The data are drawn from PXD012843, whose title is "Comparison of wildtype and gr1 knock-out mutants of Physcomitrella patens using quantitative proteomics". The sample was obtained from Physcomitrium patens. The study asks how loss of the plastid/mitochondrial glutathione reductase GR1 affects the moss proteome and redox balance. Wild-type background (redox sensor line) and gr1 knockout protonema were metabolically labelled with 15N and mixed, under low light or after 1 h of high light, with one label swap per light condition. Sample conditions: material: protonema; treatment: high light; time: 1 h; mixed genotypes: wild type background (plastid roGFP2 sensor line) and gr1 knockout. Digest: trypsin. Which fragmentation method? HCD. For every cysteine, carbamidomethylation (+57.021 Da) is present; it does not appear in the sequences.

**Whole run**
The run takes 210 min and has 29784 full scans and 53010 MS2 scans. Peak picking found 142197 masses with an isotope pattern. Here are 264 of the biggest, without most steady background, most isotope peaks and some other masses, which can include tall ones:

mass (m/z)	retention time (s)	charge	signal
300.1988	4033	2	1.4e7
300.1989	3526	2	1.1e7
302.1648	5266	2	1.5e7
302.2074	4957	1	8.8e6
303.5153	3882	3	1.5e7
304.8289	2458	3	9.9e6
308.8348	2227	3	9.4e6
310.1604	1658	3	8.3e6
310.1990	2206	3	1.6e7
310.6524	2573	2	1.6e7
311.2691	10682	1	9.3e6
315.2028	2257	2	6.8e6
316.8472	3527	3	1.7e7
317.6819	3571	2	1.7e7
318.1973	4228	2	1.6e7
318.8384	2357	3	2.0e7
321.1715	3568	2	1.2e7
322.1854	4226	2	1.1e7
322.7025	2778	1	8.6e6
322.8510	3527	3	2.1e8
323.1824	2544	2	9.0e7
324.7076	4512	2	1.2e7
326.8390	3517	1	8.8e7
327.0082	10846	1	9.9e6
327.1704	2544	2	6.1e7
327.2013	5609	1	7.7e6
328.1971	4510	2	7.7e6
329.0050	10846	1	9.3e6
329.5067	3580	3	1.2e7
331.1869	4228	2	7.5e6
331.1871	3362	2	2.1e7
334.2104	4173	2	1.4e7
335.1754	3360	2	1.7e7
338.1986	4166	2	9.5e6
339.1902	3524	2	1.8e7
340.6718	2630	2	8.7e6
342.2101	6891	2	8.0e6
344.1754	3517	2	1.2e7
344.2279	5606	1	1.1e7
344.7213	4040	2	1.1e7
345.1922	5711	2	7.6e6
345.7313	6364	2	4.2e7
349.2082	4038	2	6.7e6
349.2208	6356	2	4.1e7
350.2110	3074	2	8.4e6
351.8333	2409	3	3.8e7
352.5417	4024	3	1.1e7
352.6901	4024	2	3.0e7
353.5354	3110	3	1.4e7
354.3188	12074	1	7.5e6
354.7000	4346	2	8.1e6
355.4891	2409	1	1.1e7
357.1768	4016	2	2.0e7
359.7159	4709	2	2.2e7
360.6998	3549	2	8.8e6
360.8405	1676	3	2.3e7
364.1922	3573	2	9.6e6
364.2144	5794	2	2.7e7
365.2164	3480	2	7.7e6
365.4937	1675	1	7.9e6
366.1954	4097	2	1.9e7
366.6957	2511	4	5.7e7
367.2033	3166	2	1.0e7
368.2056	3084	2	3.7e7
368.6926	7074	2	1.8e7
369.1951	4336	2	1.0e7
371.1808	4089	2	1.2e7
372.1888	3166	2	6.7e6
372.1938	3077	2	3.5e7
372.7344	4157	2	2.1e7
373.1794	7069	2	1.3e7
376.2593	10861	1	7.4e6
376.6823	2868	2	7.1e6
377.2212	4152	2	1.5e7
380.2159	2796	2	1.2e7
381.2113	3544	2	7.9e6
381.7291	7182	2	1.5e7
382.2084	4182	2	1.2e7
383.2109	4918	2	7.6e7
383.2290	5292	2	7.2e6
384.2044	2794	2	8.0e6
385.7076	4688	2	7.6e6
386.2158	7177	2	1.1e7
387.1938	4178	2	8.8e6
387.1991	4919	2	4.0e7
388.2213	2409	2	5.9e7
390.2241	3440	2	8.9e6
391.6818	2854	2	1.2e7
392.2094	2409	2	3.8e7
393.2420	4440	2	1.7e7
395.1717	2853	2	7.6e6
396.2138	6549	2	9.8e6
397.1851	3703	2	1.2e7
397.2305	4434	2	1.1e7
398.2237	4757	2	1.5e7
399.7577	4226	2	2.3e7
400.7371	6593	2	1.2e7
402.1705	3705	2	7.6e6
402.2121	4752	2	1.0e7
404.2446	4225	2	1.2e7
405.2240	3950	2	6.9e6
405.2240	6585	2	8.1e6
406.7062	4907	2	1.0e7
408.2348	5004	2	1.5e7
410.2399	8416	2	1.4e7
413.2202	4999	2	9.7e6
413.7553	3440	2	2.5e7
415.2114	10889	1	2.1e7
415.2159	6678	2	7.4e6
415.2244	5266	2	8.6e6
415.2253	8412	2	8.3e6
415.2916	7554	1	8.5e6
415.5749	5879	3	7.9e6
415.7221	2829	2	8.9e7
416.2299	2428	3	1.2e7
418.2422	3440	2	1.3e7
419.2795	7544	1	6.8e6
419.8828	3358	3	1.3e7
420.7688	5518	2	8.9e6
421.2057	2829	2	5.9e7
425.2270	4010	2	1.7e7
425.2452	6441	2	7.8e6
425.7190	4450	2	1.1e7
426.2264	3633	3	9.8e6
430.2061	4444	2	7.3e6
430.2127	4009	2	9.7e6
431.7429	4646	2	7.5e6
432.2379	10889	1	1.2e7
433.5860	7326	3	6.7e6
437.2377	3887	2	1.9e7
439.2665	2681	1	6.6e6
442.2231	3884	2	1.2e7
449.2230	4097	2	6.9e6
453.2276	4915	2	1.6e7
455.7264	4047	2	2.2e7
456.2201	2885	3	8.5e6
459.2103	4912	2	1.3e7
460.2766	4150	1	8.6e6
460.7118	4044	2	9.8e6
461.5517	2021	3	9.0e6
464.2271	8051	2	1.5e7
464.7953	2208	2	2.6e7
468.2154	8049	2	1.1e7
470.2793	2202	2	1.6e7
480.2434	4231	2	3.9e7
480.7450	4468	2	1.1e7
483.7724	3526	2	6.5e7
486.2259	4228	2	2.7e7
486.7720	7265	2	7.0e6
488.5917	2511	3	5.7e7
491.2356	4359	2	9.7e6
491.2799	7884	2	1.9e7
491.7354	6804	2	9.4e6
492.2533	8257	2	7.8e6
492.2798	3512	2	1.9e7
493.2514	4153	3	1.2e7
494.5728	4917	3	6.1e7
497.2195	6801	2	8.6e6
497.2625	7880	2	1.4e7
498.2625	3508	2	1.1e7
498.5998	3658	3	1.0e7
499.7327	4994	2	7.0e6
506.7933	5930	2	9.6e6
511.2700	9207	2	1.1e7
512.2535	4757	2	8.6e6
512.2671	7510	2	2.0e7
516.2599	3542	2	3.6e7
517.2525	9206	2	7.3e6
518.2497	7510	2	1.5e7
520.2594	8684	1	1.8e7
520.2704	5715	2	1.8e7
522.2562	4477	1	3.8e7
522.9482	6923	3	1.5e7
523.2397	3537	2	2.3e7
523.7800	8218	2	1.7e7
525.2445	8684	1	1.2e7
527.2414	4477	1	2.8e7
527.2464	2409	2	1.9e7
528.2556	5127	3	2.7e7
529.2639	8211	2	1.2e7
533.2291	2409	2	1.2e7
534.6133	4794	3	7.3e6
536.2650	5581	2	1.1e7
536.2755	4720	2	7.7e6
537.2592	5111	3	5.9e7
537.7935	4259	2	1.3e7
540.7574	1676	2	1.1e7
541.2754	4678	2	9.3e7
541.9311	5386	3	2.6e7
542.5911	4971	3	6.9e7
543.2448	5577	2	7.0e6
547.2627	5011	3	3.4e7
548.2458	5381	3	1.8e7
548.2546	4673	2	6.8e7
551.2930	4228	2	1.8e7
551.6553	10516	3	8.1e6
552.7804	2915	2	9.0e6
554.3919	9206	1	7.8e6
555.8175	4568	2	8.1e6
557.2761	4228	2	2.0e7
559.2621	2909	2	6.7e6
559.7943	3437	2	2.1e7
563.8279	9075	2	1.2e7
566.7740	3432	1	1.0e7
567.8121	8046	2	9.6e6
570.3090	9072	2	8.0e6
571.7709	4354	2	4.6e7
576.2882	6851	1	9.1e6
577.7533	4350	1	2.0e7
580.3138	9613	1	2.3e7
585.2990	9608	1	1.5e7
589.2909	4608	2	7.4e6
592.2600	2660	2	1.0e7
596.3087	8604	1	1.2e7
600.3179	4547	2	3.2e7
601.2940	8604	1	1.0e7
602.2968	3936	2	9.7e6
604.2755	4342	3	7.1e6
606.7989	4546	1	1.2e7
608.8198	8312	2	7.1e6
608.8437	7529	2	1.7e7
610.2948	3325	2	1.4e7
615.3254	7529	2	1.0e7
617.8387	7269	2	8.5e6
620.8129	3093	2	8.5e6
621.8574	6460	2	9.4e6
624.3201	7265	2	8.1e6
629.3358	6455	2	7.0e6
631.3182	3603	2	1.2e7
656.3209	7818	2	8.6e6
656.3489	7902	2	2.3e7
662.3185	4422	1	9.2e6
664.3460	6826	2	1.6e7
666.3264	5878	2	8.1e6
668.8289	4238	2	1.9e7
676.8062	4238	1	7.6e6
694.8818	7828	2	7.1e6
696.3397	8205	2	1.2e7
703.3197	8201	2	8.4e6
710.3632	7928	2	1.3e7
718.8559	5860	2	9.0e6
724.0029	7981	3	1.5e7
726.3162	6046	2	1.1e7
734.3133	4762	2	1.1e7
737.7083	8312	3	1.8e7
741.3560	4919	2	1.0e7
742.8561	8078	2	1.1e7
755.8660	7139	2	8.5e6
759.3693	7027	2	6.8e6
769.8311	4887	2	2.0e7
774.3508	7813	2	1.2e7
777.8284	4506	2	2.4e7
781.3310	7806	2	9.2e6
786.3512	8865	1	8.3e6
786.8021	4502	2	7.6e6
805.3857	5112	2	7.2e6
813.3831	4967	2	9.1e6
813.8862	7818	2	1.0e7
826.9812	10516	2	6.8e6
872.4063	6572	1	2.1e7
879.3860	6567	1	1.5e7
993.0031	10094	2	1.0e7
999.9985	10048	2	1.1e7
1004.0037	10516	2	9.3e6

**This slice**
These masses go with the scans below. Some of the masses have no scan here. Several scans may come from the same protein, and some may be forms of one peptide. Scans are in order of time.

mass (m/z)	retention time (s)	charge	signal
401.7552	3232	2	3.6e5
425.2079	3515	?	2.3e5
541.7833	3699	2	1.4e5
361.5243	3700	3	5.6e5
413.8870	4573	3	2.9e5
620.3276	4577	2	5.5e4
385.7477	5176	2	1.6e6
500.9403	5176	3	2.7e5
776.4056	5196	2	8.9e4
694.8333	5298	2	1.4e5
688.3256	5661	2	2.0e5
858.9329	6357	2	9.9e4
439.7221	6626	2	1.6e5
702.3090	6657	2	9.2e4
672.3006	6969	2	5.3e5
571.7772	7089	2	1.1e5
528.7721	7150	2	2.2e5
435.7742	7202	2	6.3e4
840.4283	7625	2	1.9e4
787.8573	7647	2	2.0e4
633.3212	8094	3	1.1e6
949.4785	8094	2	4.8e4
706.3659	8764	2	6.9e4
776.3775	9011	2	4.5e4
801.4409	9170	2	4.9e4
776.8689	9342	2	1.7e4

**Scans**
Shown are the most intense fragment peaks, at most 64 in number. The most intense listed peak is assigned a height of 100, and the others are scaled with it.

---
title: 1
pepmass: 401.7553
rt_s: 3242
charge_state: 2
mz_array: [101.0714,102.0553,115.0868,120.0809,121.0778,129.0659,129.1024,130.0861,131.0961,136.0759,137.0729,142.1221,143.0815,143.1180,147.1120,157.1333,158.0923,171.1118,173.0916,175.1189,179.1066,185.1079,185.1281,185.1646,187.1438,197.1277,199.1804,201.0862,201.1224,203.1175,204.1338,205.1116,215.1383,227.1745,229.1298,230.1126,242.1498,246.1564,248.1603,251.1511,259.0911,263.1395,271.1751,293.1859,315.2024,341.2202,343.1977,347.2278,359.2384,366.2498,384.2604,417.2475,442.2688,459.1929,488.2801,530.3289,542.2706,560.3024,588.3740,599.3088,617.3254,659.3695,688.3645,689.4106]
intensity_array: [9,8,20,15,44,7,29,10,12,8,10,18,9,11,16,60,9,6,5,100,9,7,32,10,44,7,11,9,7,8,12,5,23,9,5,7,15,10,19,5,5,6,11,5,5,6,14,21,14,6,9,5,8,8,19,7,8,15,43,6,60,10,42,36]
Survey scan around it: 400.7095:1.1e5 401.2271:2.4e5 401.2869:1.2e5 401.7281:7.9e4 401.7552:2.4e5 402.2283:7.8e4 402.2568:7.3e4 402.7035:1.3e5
Peak identities:
147.1120: y1
248.1603: y2
347.2278: y3
588.3740: y6
689.4106: y7
215.1383: b2
343.1977: b4
129.1024: y1-H2O
130.0861: y1-NH3
197.1277: b2-H2O
187.1438: a2
315.2024: a4
230.1126: int TGA
242.1498: int GAI
341.2202: int GAIV
Possible peptides:
1. ITGAIVTK | 90%

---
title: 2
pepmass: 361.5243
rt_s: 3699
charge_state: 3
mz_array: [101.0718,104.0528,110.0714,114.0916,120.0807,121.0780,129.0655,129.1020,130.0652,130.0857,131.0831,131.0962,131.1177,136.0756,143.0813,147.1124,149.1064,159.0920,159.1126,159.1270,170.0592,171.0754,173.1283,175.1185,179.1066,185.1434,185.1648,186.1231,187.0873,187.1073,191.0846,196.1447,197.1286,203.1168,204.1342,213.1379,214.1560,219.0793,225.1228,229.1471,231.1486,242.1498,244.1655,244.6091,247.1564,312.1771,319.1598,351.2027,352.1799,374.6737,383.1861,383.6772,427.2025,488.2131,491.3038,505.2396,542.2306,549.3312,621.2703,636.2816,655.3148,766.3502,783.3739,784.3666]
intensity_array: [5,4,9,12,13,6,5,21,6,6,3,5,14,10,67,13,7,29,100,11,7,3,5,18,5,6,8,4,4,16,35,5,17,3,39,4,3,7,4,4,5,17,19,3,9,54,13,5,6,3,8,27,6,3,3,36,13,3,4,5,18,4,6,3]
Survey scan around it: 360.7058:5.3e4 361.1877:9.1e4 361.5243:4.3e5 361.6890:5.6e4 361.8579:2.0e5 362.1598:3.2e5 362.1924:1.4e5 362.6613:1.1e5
Peak identities:
175.1185: y1
312.1771: y2
427.2025: y3
542.2306: y4
655.3148: y5
783.3739: y6
187.1073: b2
766.3502: y6-NH3
383.1861: y6-H2O++
383.6772: y6-NH3++
159.1126: a2
101.0718: Q immonium
110.0714: H immonium
Possible peptides:
1. SVIQIDDHR | 99%

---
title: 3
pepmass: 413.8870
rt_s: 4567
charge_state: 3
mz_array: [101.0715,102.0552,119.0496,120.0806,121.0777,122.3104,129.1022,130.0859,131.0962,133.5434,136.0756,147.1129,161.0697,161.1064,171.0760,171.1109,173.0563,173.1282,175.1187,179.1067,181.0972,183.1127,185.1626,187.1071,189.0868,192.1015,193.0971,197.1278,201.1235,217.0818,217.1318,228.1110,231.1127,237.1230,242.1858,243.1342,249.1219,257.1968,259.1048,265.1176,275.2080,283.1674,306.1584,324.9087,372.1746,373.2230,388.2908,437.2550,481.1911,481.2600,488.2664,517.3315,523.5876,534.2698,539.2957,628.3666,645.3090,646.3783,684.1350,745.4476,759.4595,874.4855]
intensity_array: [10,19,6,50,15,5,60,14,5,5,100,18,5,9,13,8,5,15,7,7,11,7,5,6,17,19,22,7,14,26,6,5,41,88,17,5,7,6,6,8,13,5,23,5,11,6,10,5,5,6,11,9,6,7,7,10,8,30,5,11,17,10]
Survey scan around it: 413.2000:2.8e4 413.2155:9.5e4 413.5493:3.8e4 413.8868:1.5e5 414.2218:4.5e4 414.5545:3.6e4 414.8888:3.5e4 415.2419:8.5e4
Peak identities:
147.1129: y1
275.2080: y2
388.2908: y3
517.3315: y4
646.3783: y5
759.4595: y6
874.4855: y7
488.2664: y8++
265.1176: b2
481.1911: b4
129.1022: y1-H2O
130.0859: y1-NH3
257.1968: y2-H2O
628.3666: y5-H2O
237.1230: a2
372.1746: int IEE
102.0552: E immonium
136.0756: Y immonium
Possible peptides:
1. TYTDIEELKK | 99%

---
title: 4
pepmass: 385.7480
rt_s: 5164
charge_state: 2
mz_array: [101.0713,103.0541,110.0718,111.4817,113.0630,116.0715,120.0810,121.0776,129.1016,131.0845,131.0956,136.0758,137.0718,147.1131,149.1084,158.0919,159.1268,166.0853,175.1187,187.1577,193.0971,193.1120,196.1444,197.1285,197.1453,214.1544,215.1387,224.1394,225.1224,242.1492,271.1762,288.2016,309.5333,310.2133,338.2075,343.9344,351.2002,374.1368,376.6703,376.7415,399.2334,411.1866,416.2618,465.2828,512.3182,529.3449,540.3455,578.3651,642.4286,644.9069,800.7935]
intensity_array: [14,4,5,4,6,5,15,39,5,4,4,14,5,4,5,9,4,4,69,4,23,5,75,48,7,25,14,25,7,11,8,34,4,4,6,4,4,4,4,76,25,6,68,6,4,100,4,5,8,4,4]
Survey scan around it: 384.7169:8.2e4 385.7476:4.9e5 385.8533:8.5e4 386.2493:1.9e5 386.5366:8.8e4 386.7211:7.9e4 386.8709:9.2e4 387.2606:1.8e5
Peak identities:
175.1187: y1
288.2016: y2
416.2618: y4
529.3449: y5
642.4286: y6
242.1492: b3
158.0919: y1-NH3
271.1762: y2-NH3
399.2334: y4-NH3
512.3182: y5-NH3
224.1394: b3-H2O
465.2828: b6-H2O
578.3651: b7-H2O
101.0713: a2
214.1544: a3
376.7415: parent-H2O++
Possible peptides:
1. AGLIGALR | 98%

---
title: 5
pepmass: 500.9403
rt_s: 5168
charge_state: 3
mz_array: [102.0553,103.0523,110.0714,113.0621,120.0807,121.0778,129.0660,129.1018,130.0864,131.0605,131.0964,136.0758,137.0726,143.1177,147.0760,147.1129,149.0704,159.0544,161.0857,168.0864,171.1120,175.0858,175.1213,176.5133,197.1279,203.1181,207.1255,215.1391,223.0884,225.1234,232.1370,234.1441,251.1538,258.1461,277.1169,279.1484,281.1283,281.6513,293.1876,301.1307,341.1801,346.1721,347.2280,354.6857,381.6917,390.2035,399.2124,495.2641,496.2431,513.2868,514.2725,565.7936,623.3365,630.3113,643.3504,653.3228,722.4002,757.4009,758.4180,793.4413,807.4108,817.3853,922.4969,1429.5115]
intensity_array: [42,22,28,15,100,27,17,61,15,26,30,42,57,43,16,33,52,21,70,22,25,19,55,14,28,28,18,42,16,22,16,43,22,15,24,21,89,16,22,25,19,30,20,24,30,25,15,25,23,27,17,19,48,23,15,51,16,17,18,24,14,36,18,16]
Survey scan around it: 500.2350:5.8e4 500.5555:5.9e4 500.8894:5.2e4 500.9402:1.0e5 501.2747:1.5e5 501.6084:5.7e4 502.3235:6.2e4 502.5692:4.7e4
Peak identities:
147.1129: y1
234.1441: y2
347.2280: y3
623.3365: y5
722.4002: y6
793.4413: y7
565.7936: y10++
630.3113: y11++
354.6857: b6++
390.2035: b7++
129.1018: y1-H2O
130.0864: y1-NH3
281.6513: b5-NH3++
346.1721: b6-NH3++
381.6917: b7-NH3++
495.2641: parent-NH3+++
102.0553: E immonium
110.0714: H immonium
120.0807: F immonium
Possible peptides:
1. KLEHAEAVFELSK | 99%

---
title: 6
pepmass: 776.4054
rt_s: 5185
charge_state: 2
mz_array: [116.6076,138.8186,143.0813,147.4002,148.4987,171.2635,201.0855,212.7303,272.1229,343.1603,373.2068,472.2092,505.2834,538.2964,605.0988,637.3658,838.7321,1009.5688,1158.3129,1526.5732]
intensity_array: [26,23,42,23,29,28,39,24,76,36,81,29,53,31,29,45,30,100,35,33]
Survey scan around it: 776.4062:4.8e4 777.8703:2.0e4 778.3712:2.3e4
Peak identities:
373.2068: y3
1009.5688: y10
505.2834: y10++
143.0813: b2
272.1229: b3
343.1603: b4
201.0855: int AE
538.2964: int PAAQAV
Possible peptides:
1. AAEAEAPAAQAVVPEK | 90%

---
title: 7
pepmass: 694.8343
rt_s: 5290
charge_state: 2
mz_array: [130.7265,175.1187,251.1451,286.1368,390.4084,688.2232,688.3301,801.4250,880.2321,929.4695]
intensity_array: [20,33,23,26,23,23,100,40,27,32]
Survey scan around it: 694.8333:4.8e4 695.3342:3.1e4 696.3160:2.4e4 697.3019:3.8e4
Peak identities:
175.1187: y1
688.3301: y6
801.4250: y7
929.4695: y8
Possible peptides:
1. ADICQLGNDQVR | 90%

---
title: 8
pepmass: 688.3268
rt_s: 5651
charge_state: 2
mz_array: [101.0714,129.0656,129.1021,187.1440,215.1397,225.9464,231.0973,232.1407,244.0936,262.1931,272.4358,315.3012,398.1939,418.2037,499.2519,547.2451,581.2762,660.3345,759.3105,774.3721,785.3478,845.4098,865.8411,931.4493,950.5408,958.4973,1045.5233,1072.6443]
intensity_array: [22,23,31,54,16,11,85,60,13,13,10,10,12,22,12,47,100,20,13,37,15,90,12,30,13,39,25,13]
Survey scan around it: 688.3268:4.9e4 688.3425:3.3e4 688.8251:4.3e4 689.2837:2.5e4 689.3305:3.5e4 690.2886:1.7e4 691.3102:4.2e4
Peak identities:
232.1407: y2
418.2037: y4
547.2451: y5
660.3345: y6
774.3721: y7
845.4098: y8
958.4973: y9
1045.5233: y10
129.0656: b2
244.0936: b3
101.0714: a2
Possible peptides:
1. GADSSLANIEADGR | 99%

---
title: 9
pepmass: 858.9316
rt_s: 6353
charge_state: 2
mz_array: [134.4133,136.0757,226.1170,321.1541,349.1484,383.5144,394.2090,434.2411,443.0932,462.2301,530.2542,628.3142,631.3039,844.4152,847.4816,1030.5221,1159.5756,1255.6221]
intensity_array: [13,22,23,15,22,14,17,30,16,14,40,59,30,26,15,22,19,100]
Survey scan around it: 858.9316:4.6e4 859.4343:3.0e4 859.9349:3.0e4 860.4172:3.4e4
Peak identities:
530.2542: y4
631.3039: y5
844.4152: y7
1030.5221: y9
1255.6221: y11
628.3142: y11++
462.2301: b5
434.2411: a5
226.1170: int PQ
349.1484: int AGGY
136.0757: Y immonium
Possible peptides:
1. LAGGYPQSVNVTPEER | 90%

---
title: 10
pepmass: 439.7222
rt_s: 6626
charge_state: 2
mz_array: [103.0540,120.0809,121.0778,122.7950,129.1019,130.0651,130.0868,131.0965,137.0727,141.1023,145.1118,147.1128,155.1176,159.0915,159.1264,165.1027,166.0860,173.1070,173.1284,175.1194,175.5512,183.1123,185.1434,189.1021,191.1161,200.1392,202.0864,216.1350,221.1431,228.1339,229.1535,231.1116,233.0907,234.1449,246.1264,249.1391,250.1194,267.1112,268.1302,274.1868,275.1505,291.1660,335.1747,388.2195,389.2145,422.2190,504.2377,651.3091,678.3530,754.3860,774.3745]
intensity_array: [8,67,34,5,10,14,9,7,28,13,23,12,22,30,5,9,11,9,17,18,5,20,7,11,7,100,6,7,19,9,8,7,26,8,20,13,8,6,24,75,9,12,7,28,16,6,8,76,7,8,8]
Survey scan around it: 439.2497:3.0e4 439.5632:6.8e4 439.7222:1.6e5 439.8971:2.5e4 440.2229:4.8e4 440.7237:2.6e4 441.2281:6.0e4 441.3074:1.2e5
Peak identities:
175.1194: y1
274.1868: y2
389.2145: y3
504.2377: y4
651.3091: y5
228.1339: b2
200.1392: a2
120.0809: F immonium
Possible peptides:
1. NIFDDVR | 95%

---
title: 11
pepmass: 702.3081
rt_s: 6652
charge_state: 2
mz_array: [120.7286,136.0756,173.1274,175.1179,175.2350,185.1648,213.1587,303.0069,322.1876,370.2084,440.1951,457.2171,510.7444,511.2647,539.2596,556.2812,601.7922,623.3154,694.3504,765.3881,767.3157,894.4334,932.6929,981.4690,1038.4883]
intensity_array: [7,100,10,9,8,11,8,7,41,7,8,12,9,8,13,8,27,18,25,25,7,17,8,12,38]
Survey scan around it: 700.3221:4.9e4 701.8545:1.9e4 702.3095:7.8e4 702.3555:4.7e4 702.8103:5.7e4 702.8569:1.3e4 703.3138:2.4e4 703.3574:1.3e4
Peak identities:
175.1179: y1
322.1876: y2
623.3154: y5
694.3504: y6
765.3881: y7
894.4334: y8
981.4690: y9
1038.4883: y10
510.7444: y10-H2O++
136.0756: Y immonium
Possible peptides:
1. DSYGSEAASVDFR | 99%

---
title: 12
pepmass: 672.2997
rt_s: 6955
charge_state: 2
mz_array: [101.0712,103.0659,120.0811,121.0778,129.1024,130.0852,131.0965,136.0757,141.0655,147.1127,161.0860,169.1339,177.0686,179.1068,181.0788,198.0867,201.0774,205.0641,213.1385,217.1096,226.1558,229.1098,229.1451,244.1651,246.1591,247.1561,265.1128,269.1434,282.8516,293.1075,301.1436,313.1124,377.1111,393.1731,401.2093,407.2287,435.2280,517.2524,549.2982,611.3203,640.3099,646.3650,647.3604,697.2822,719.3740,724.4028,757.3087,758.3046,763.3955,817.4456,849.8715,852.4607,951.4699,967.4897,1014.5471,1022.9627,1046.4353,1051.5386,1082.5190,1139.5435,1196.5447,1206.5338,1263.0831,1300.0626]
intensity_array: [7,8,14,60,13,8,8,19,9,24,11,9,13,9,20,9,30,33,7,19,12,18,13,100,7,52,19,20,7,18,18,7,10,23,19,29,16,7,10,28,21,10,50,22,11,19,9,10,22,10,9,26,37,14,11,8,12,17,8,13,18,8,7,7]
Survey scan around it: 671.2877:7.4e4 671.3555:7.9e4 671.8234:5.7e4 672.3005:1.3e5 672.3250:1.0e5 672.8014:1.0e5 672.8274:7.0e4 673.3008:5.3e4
Peak identities:
147.1127: y1
244.1651: y2
407.2287: y3
611.3203: y5
724.4028: y6
852.4607: y8
967.4897: y9
1082.5190: y10
1139.5435: y11
205.0641: b2
377.1111: b4
129.1024: y1-H2O
130.0852: y1-NH3
226.1558: y2-H2O
141.0655: b2-CH4SO
198.0867: b3-CH4SO
313.1124: b4-CH4SO
177.0686: a2
120.0811: F immonium
136.0757: Y immonium
Possible peptides:
1. M(+15.99)GGDDGALGFYPK | 99%

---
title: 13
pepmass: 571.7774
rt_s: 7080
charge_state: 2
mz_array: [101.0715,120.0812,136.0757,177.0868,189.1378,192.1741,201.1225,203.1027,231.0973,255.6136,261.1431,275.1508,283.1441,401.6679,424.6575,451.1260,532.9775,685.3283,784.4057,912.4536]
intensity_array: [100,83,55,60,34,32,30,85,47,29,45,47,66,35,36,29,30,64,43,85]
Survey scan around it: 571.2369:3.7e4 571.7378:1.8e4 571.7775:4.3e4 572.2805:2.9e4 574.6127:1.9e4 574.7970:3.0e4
Peak identities:
685.3283: y5
784.4057: y6
912.4536: y7
231.0973: b2
203.1027: a2
101.0715: Q immonium
120.0812: F immonium
Possible peptides:
1. TEQVESFFR | 80%

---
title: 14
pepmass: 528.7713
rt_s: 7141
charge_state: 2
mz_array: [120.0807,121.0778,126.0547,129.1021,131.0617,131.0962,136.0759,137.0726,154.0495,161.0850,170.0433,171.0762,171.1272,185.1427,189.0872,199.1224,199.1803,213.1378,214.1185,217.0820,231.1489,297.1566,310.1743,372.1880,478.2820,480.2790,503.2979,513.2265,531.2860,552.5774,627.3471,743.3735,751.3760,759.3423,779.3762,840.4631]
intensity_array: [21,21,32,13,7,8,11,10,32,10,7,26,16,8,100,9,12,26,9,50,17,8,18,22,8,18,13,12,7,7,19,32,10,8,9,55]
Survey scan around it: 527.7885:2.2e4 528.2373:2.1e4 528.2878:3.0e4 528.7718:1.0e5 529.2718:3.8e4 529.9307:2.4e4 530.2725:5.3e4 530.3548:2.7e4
Peak identities:
310.1743: y2
480.2790: y4
627.3471: y5
840.4631: y8
217.0820: b2
129.1021: y1-H2O
189.0872: a2
214.1185: int GGV
120.0807: F immonium
136.0759: Y immonium
Possible peptides:
1. SEGGVFGLYK | 90%

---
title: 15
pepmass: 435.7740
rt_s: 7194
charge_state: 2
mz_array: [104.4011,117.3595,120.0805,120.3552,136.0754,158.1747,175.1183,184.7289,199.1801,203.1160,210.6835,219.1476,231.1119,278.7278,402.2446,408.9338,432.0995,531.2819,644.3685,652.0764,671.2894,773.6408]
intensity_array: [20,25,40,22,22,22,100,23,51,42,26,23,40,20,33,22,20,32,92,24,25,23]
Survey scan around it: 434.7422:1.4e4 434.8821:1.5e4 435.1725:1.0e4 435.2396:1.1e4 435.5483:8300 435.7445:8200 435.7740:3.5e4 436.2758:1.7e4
Peak identities:
175.1183: y1
402.2446: y3
531.2819: y4
644.3685: y5
199.1801: a2
Possible peptides:
1. LLLELNR | 40%
2. LLIEINR | 40%

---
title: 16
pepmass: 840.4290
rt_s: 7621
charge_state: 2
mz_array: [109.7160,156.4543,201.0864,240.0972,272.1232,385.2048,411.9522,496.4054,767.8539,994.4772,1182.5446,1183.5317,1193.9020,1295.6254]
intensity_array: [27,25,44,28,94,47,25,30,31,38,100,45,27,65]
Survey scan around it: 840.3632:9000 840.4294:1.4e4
Peak identities:
994.4772: y10
1182.5446: y12
1295.6254: y13
201.0864: b2
272.1232: b3
385.2048: b4
Possible peptides:
1. AEALLSTATSIGDSSTR | 90%

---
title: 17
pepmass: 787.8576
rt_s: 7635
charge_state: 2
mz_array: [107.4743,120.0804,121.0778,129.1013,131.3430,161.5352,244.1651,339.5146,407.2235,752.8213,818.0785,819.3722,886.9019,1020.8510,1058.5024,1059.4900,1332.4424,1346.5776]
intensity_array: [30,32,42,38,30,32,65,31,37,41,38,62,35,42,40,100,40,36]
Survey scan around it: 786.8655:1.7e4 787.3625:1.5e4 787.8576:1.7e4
Peak identities:
244.1651: y2
407.2235: y3
1058.5024: y8
129.1013: y1-H2O
Possible peptides:
1. M(+15.99)GPDVWNSTYYPK picked at isotope +1 | 80%

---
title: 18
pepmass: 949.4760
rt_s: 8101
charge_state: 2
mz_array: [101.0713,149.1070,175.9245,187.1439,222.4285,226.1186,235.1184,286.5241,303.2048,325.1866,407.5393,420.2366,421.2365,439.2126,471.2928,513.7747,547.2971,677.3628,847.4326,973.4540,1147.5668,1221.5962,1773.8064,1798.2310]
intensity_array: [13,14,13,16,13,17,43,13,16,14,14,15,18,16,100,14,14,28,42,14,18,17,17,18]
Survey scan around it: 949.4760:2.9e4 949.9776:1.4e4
Peak identities:
303.2048: y3
471.2928: y5
1147.5668: y11
847.4326: y16++
439.2126: b4
226.1186: int PAG
325.1866: int VPAG
547.2971: int PHNVV
Possible peptides:
1. GFPHNVVFDEDAVPAGVK | 90%

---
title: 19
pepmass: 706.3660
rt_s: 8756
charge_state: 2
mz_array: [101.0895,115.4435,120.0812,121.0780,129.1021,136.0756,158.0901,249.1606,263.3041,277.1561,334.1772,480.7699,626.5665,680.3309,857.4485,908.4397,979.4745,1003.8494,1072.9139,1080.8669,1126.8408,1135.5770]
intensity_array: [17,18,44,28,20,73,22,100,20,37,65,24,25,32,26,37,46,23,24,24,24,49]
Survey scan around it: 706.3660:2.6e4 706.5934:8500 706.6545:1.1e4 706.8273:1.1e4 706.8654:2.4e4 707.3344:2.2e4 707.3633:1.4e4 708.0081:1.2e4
Peak identities:
680.3309: y6
908.4397: y8
979.4745: y9
1135.5770: y11
277.1561: b2
334.1772: b3
158.0901: y1-NH3
249.1606: a2
120.0812: F immonium
136.0756: Y immonium
Possible peptides:
1. YIGVALDFSPSSR | 90%

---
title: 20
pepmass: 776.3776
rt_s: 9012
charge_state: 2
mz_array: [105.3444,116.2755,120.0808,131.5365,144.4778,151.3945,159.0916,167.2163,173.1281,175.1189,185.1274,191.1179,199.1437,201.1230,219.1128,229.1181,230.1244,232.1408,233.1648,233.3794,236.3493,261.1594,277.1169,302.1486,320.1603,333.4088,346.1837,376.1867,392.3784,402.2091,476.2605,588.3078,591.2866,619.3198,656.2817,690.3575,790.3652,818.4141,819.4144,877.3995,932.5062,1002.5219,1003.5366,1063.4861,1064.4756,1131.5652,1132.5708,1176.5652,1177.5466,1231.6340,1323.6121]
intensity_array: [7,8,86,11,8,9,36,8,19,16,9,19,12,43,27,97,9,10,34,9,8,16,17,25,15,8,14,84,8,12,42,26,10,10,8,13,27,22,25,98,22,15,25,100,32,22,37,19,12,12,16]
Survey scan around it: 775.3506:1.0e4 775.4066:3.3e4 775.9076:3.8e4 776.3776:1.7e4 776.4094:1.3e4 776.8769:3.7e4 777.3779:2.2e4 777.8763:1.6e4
Peak identities:
175.1189: y1
232.1408: y2
346.1837: y3
588.3078: y5
790.3652: y7
877.3995: y8
1063.4861: y9
1176.5652: y10
229.1181: b2
376.1867: b3
201.1230: a2
233.1648: int FL-CO
261.1594: int FL
277.1169: int EF
120.0808: F immonium
159.0916: W immonium
Possible peptides:
1. VEFLWSSDEINGR | 99%
Likely co-fragmented peptide: FATVEAIQVDGPFR, charge 2, m/z 775.41; its peaks: b2 219.1128, b3 320.1603, y4 476.2605, y5 591.2866, y6 690.3575, y7 818.4141, b11 1131.5652

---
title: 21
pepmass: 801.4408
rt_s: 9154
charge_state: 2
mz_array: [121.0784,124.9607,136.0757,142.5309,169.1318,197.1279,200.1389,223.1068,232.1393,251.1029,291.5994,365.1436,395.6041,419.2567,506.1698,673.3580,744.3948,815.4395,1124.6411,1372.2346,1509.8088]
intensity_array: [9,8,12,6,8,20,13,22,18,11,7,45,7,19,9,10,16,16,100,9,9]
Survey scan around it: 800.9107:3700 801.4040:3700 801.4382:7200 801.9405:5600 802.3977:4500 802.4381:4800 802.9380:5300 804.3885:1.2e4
Peak identities:
232.1393: y2
673.3580: y7
744.3948: y8
815.4395: y9
1124.6411: y12
251.1029: b2
365.1436: b3
223.1068: a2
169.1318: int PV-CO
197.1279: int PV
136.0757: Y immonium
Possible peptides:
1. SYNIPVIAAGGIVDGR | 90%

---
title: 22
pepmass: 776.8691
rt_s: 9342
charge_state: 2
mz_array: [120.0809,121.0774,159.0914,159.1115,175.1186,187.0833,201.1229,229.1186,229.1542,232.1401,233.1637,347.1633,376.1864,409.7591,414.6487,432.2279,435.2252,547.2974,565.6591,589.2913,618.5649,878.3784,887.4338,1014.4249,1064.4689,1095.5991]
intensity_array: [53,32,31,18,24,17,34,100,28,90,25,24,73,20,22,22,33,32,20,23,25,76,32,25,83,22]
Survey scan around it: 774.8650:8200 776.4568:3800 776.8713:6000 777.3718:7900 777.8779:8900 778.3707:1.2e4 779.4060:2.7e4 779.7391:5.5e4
Against scan 20, the neutral mass is about 0.98 Da heavier. Shared peaks include scan 20's b2, b3, y1 and y2. Shifted by that mass: that scan's y3 to 347.1633, y5 to 589.2913, y8 to 878.3784, y9 to 1064.4689.
Peak identities:
175.1186: y1
232.1401: y2
347.1633: y3
589.2913: y5
878.3784: y8
1064.4689: y9
229.1186: b2
376.1864: b3
201.1229: a2
120.0809: F immonium
159.0914: W immonium
Possible peptides:
1. VEFLWSSDEIN(+0.98)GR | 99%

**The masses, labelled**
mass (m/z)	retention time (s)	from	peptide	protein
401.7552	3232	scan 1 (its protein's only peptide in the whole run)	ITGAIVTK	Uncharacterized protein (A0A2K1L860) (rests on one peptide)
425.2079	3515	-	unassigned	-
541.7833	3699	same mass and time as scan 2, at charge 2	SVIQIDDHR	Mitochondrial carnitine/acylcarnitine carrier-like protein (A0A2K1IRF6)
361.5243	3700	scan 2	SVIQIDDHR	Mitochondrial carnitine/acylcarnitine carrier-like protein (A0A2K1IRF6)
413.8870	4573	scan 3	TYTDIEELKK	tyrosine--tRNA ligase (A9RKG5)
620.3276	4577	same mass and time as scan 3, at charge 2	TYTDIEELKK	tyrosine--tRNA ligase (A9RKG5)
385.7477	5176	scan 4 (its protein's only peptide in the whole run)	AGLIGALR	Kinesin motor domain-containing protein (A0A7I4ADJ6) (rests on one peptide)
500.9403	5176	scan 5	KLEHAEAVFELSK	CSC1-like protein ERD4 (A9S3X9)
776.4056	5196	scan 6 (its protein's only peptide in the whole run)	AAEAEAPAAQAVVPEK	ATP synthase F1 complex delta/epsilon subunit N-terminal domain-containing protein (A0A2K1KQR0) (rests on one peptide)
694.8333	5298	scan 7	ADICQLGNDQVR	tyrosine--tRNA ligase (A9RKG5)
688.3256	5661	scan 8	GADSSLANIEADGR	phosphoserine transaminase (A0A2K1K3B7)
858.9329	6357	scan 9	LAGGYPQSVNVTPEER	Ubiquitin receptor RAD23 (A0A7I4C9R7)
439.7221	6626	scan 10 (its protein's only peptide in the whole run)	NIFDDVR	Uncharacterized protein (A0A2K1K050) (rests on one peptide)
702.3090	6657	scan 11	DSYGSEAASVDFR	Serpin domain-containing protein (A9SJW0)
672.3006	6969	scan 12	M(+15.99)GGDDGALGFYPK	PETE
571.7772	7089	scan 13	TEQVESFFR (uncertain)	CSC1-like protein ERD4 (A9S3X9), if the peptide is right
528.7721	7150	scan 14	SEGGVFGLYK	Mitochondrial carnitine/acylcarnitine carrier-like protein (A0A2K1IRF6)
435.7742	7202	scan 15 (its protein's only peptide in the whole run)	LLLELNR (only a guess)	Methyltransferase (A0A2K1IHV5), if the peptide is right (rests on one peptide)
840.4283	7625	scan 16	AEALLSTATSIGDSSTR	Probable alanine--tRNA ligase, chloroplastic (A0A2K1L053)
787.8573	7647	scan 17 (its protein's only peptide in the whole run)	M(+15.99)GPDVWNSTYYPK picked at isotope +1 (uncertain)	Large ribosomal subunit protein uL13c (A0A2K1ITU6), if the peptide is right (rests on one peptide)
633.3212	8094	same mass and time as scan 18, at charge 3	GFPHNVVFDEDAVPAGVK	PETE
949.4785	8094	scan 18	GFPHNVVFDEDAVPAGVK	PETE
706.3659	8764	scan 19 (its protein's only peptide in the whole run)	YIGVALDFSPSSR	UspA domain-containing protein (A9U0C0) (rests on one peptide)
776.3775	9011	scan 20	VEFLWSSDEINGR	tyrosine--tRNA ligase (A9RKG5)
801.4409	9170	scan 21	SYNIPVIAAGGIVDGR	Nitronate monooxygenase domain-containing protein (A9TGK4)
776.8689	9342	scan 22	VEFLWSSDEIN(+0.98)GR	tyrosine--tRNA ligase (A9RKG5)

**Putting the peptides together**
- Scans 2 and 14: 2 peptides of Mitochondrial carnitine/acylcarnitine carrier-like protein (LOC112274251, A0A2K1IRF6). These scans cover residues 182-191 and 255-263 of its 316 residues.
- Scans 3, 7, 20 and 22: 3 peptides of tyrosine--tRNA ligase (LOC112283512, A9RKG5). These scans cover residues 149-161, 216-227 and 328-337 of its 388 residues.
- Scans 12 and 18: 2 peptides of Plastocyanin, chloroplastic (PETE, Q9SXW9). These scans cover residues 76-88 and 105-122 of its 168 residues.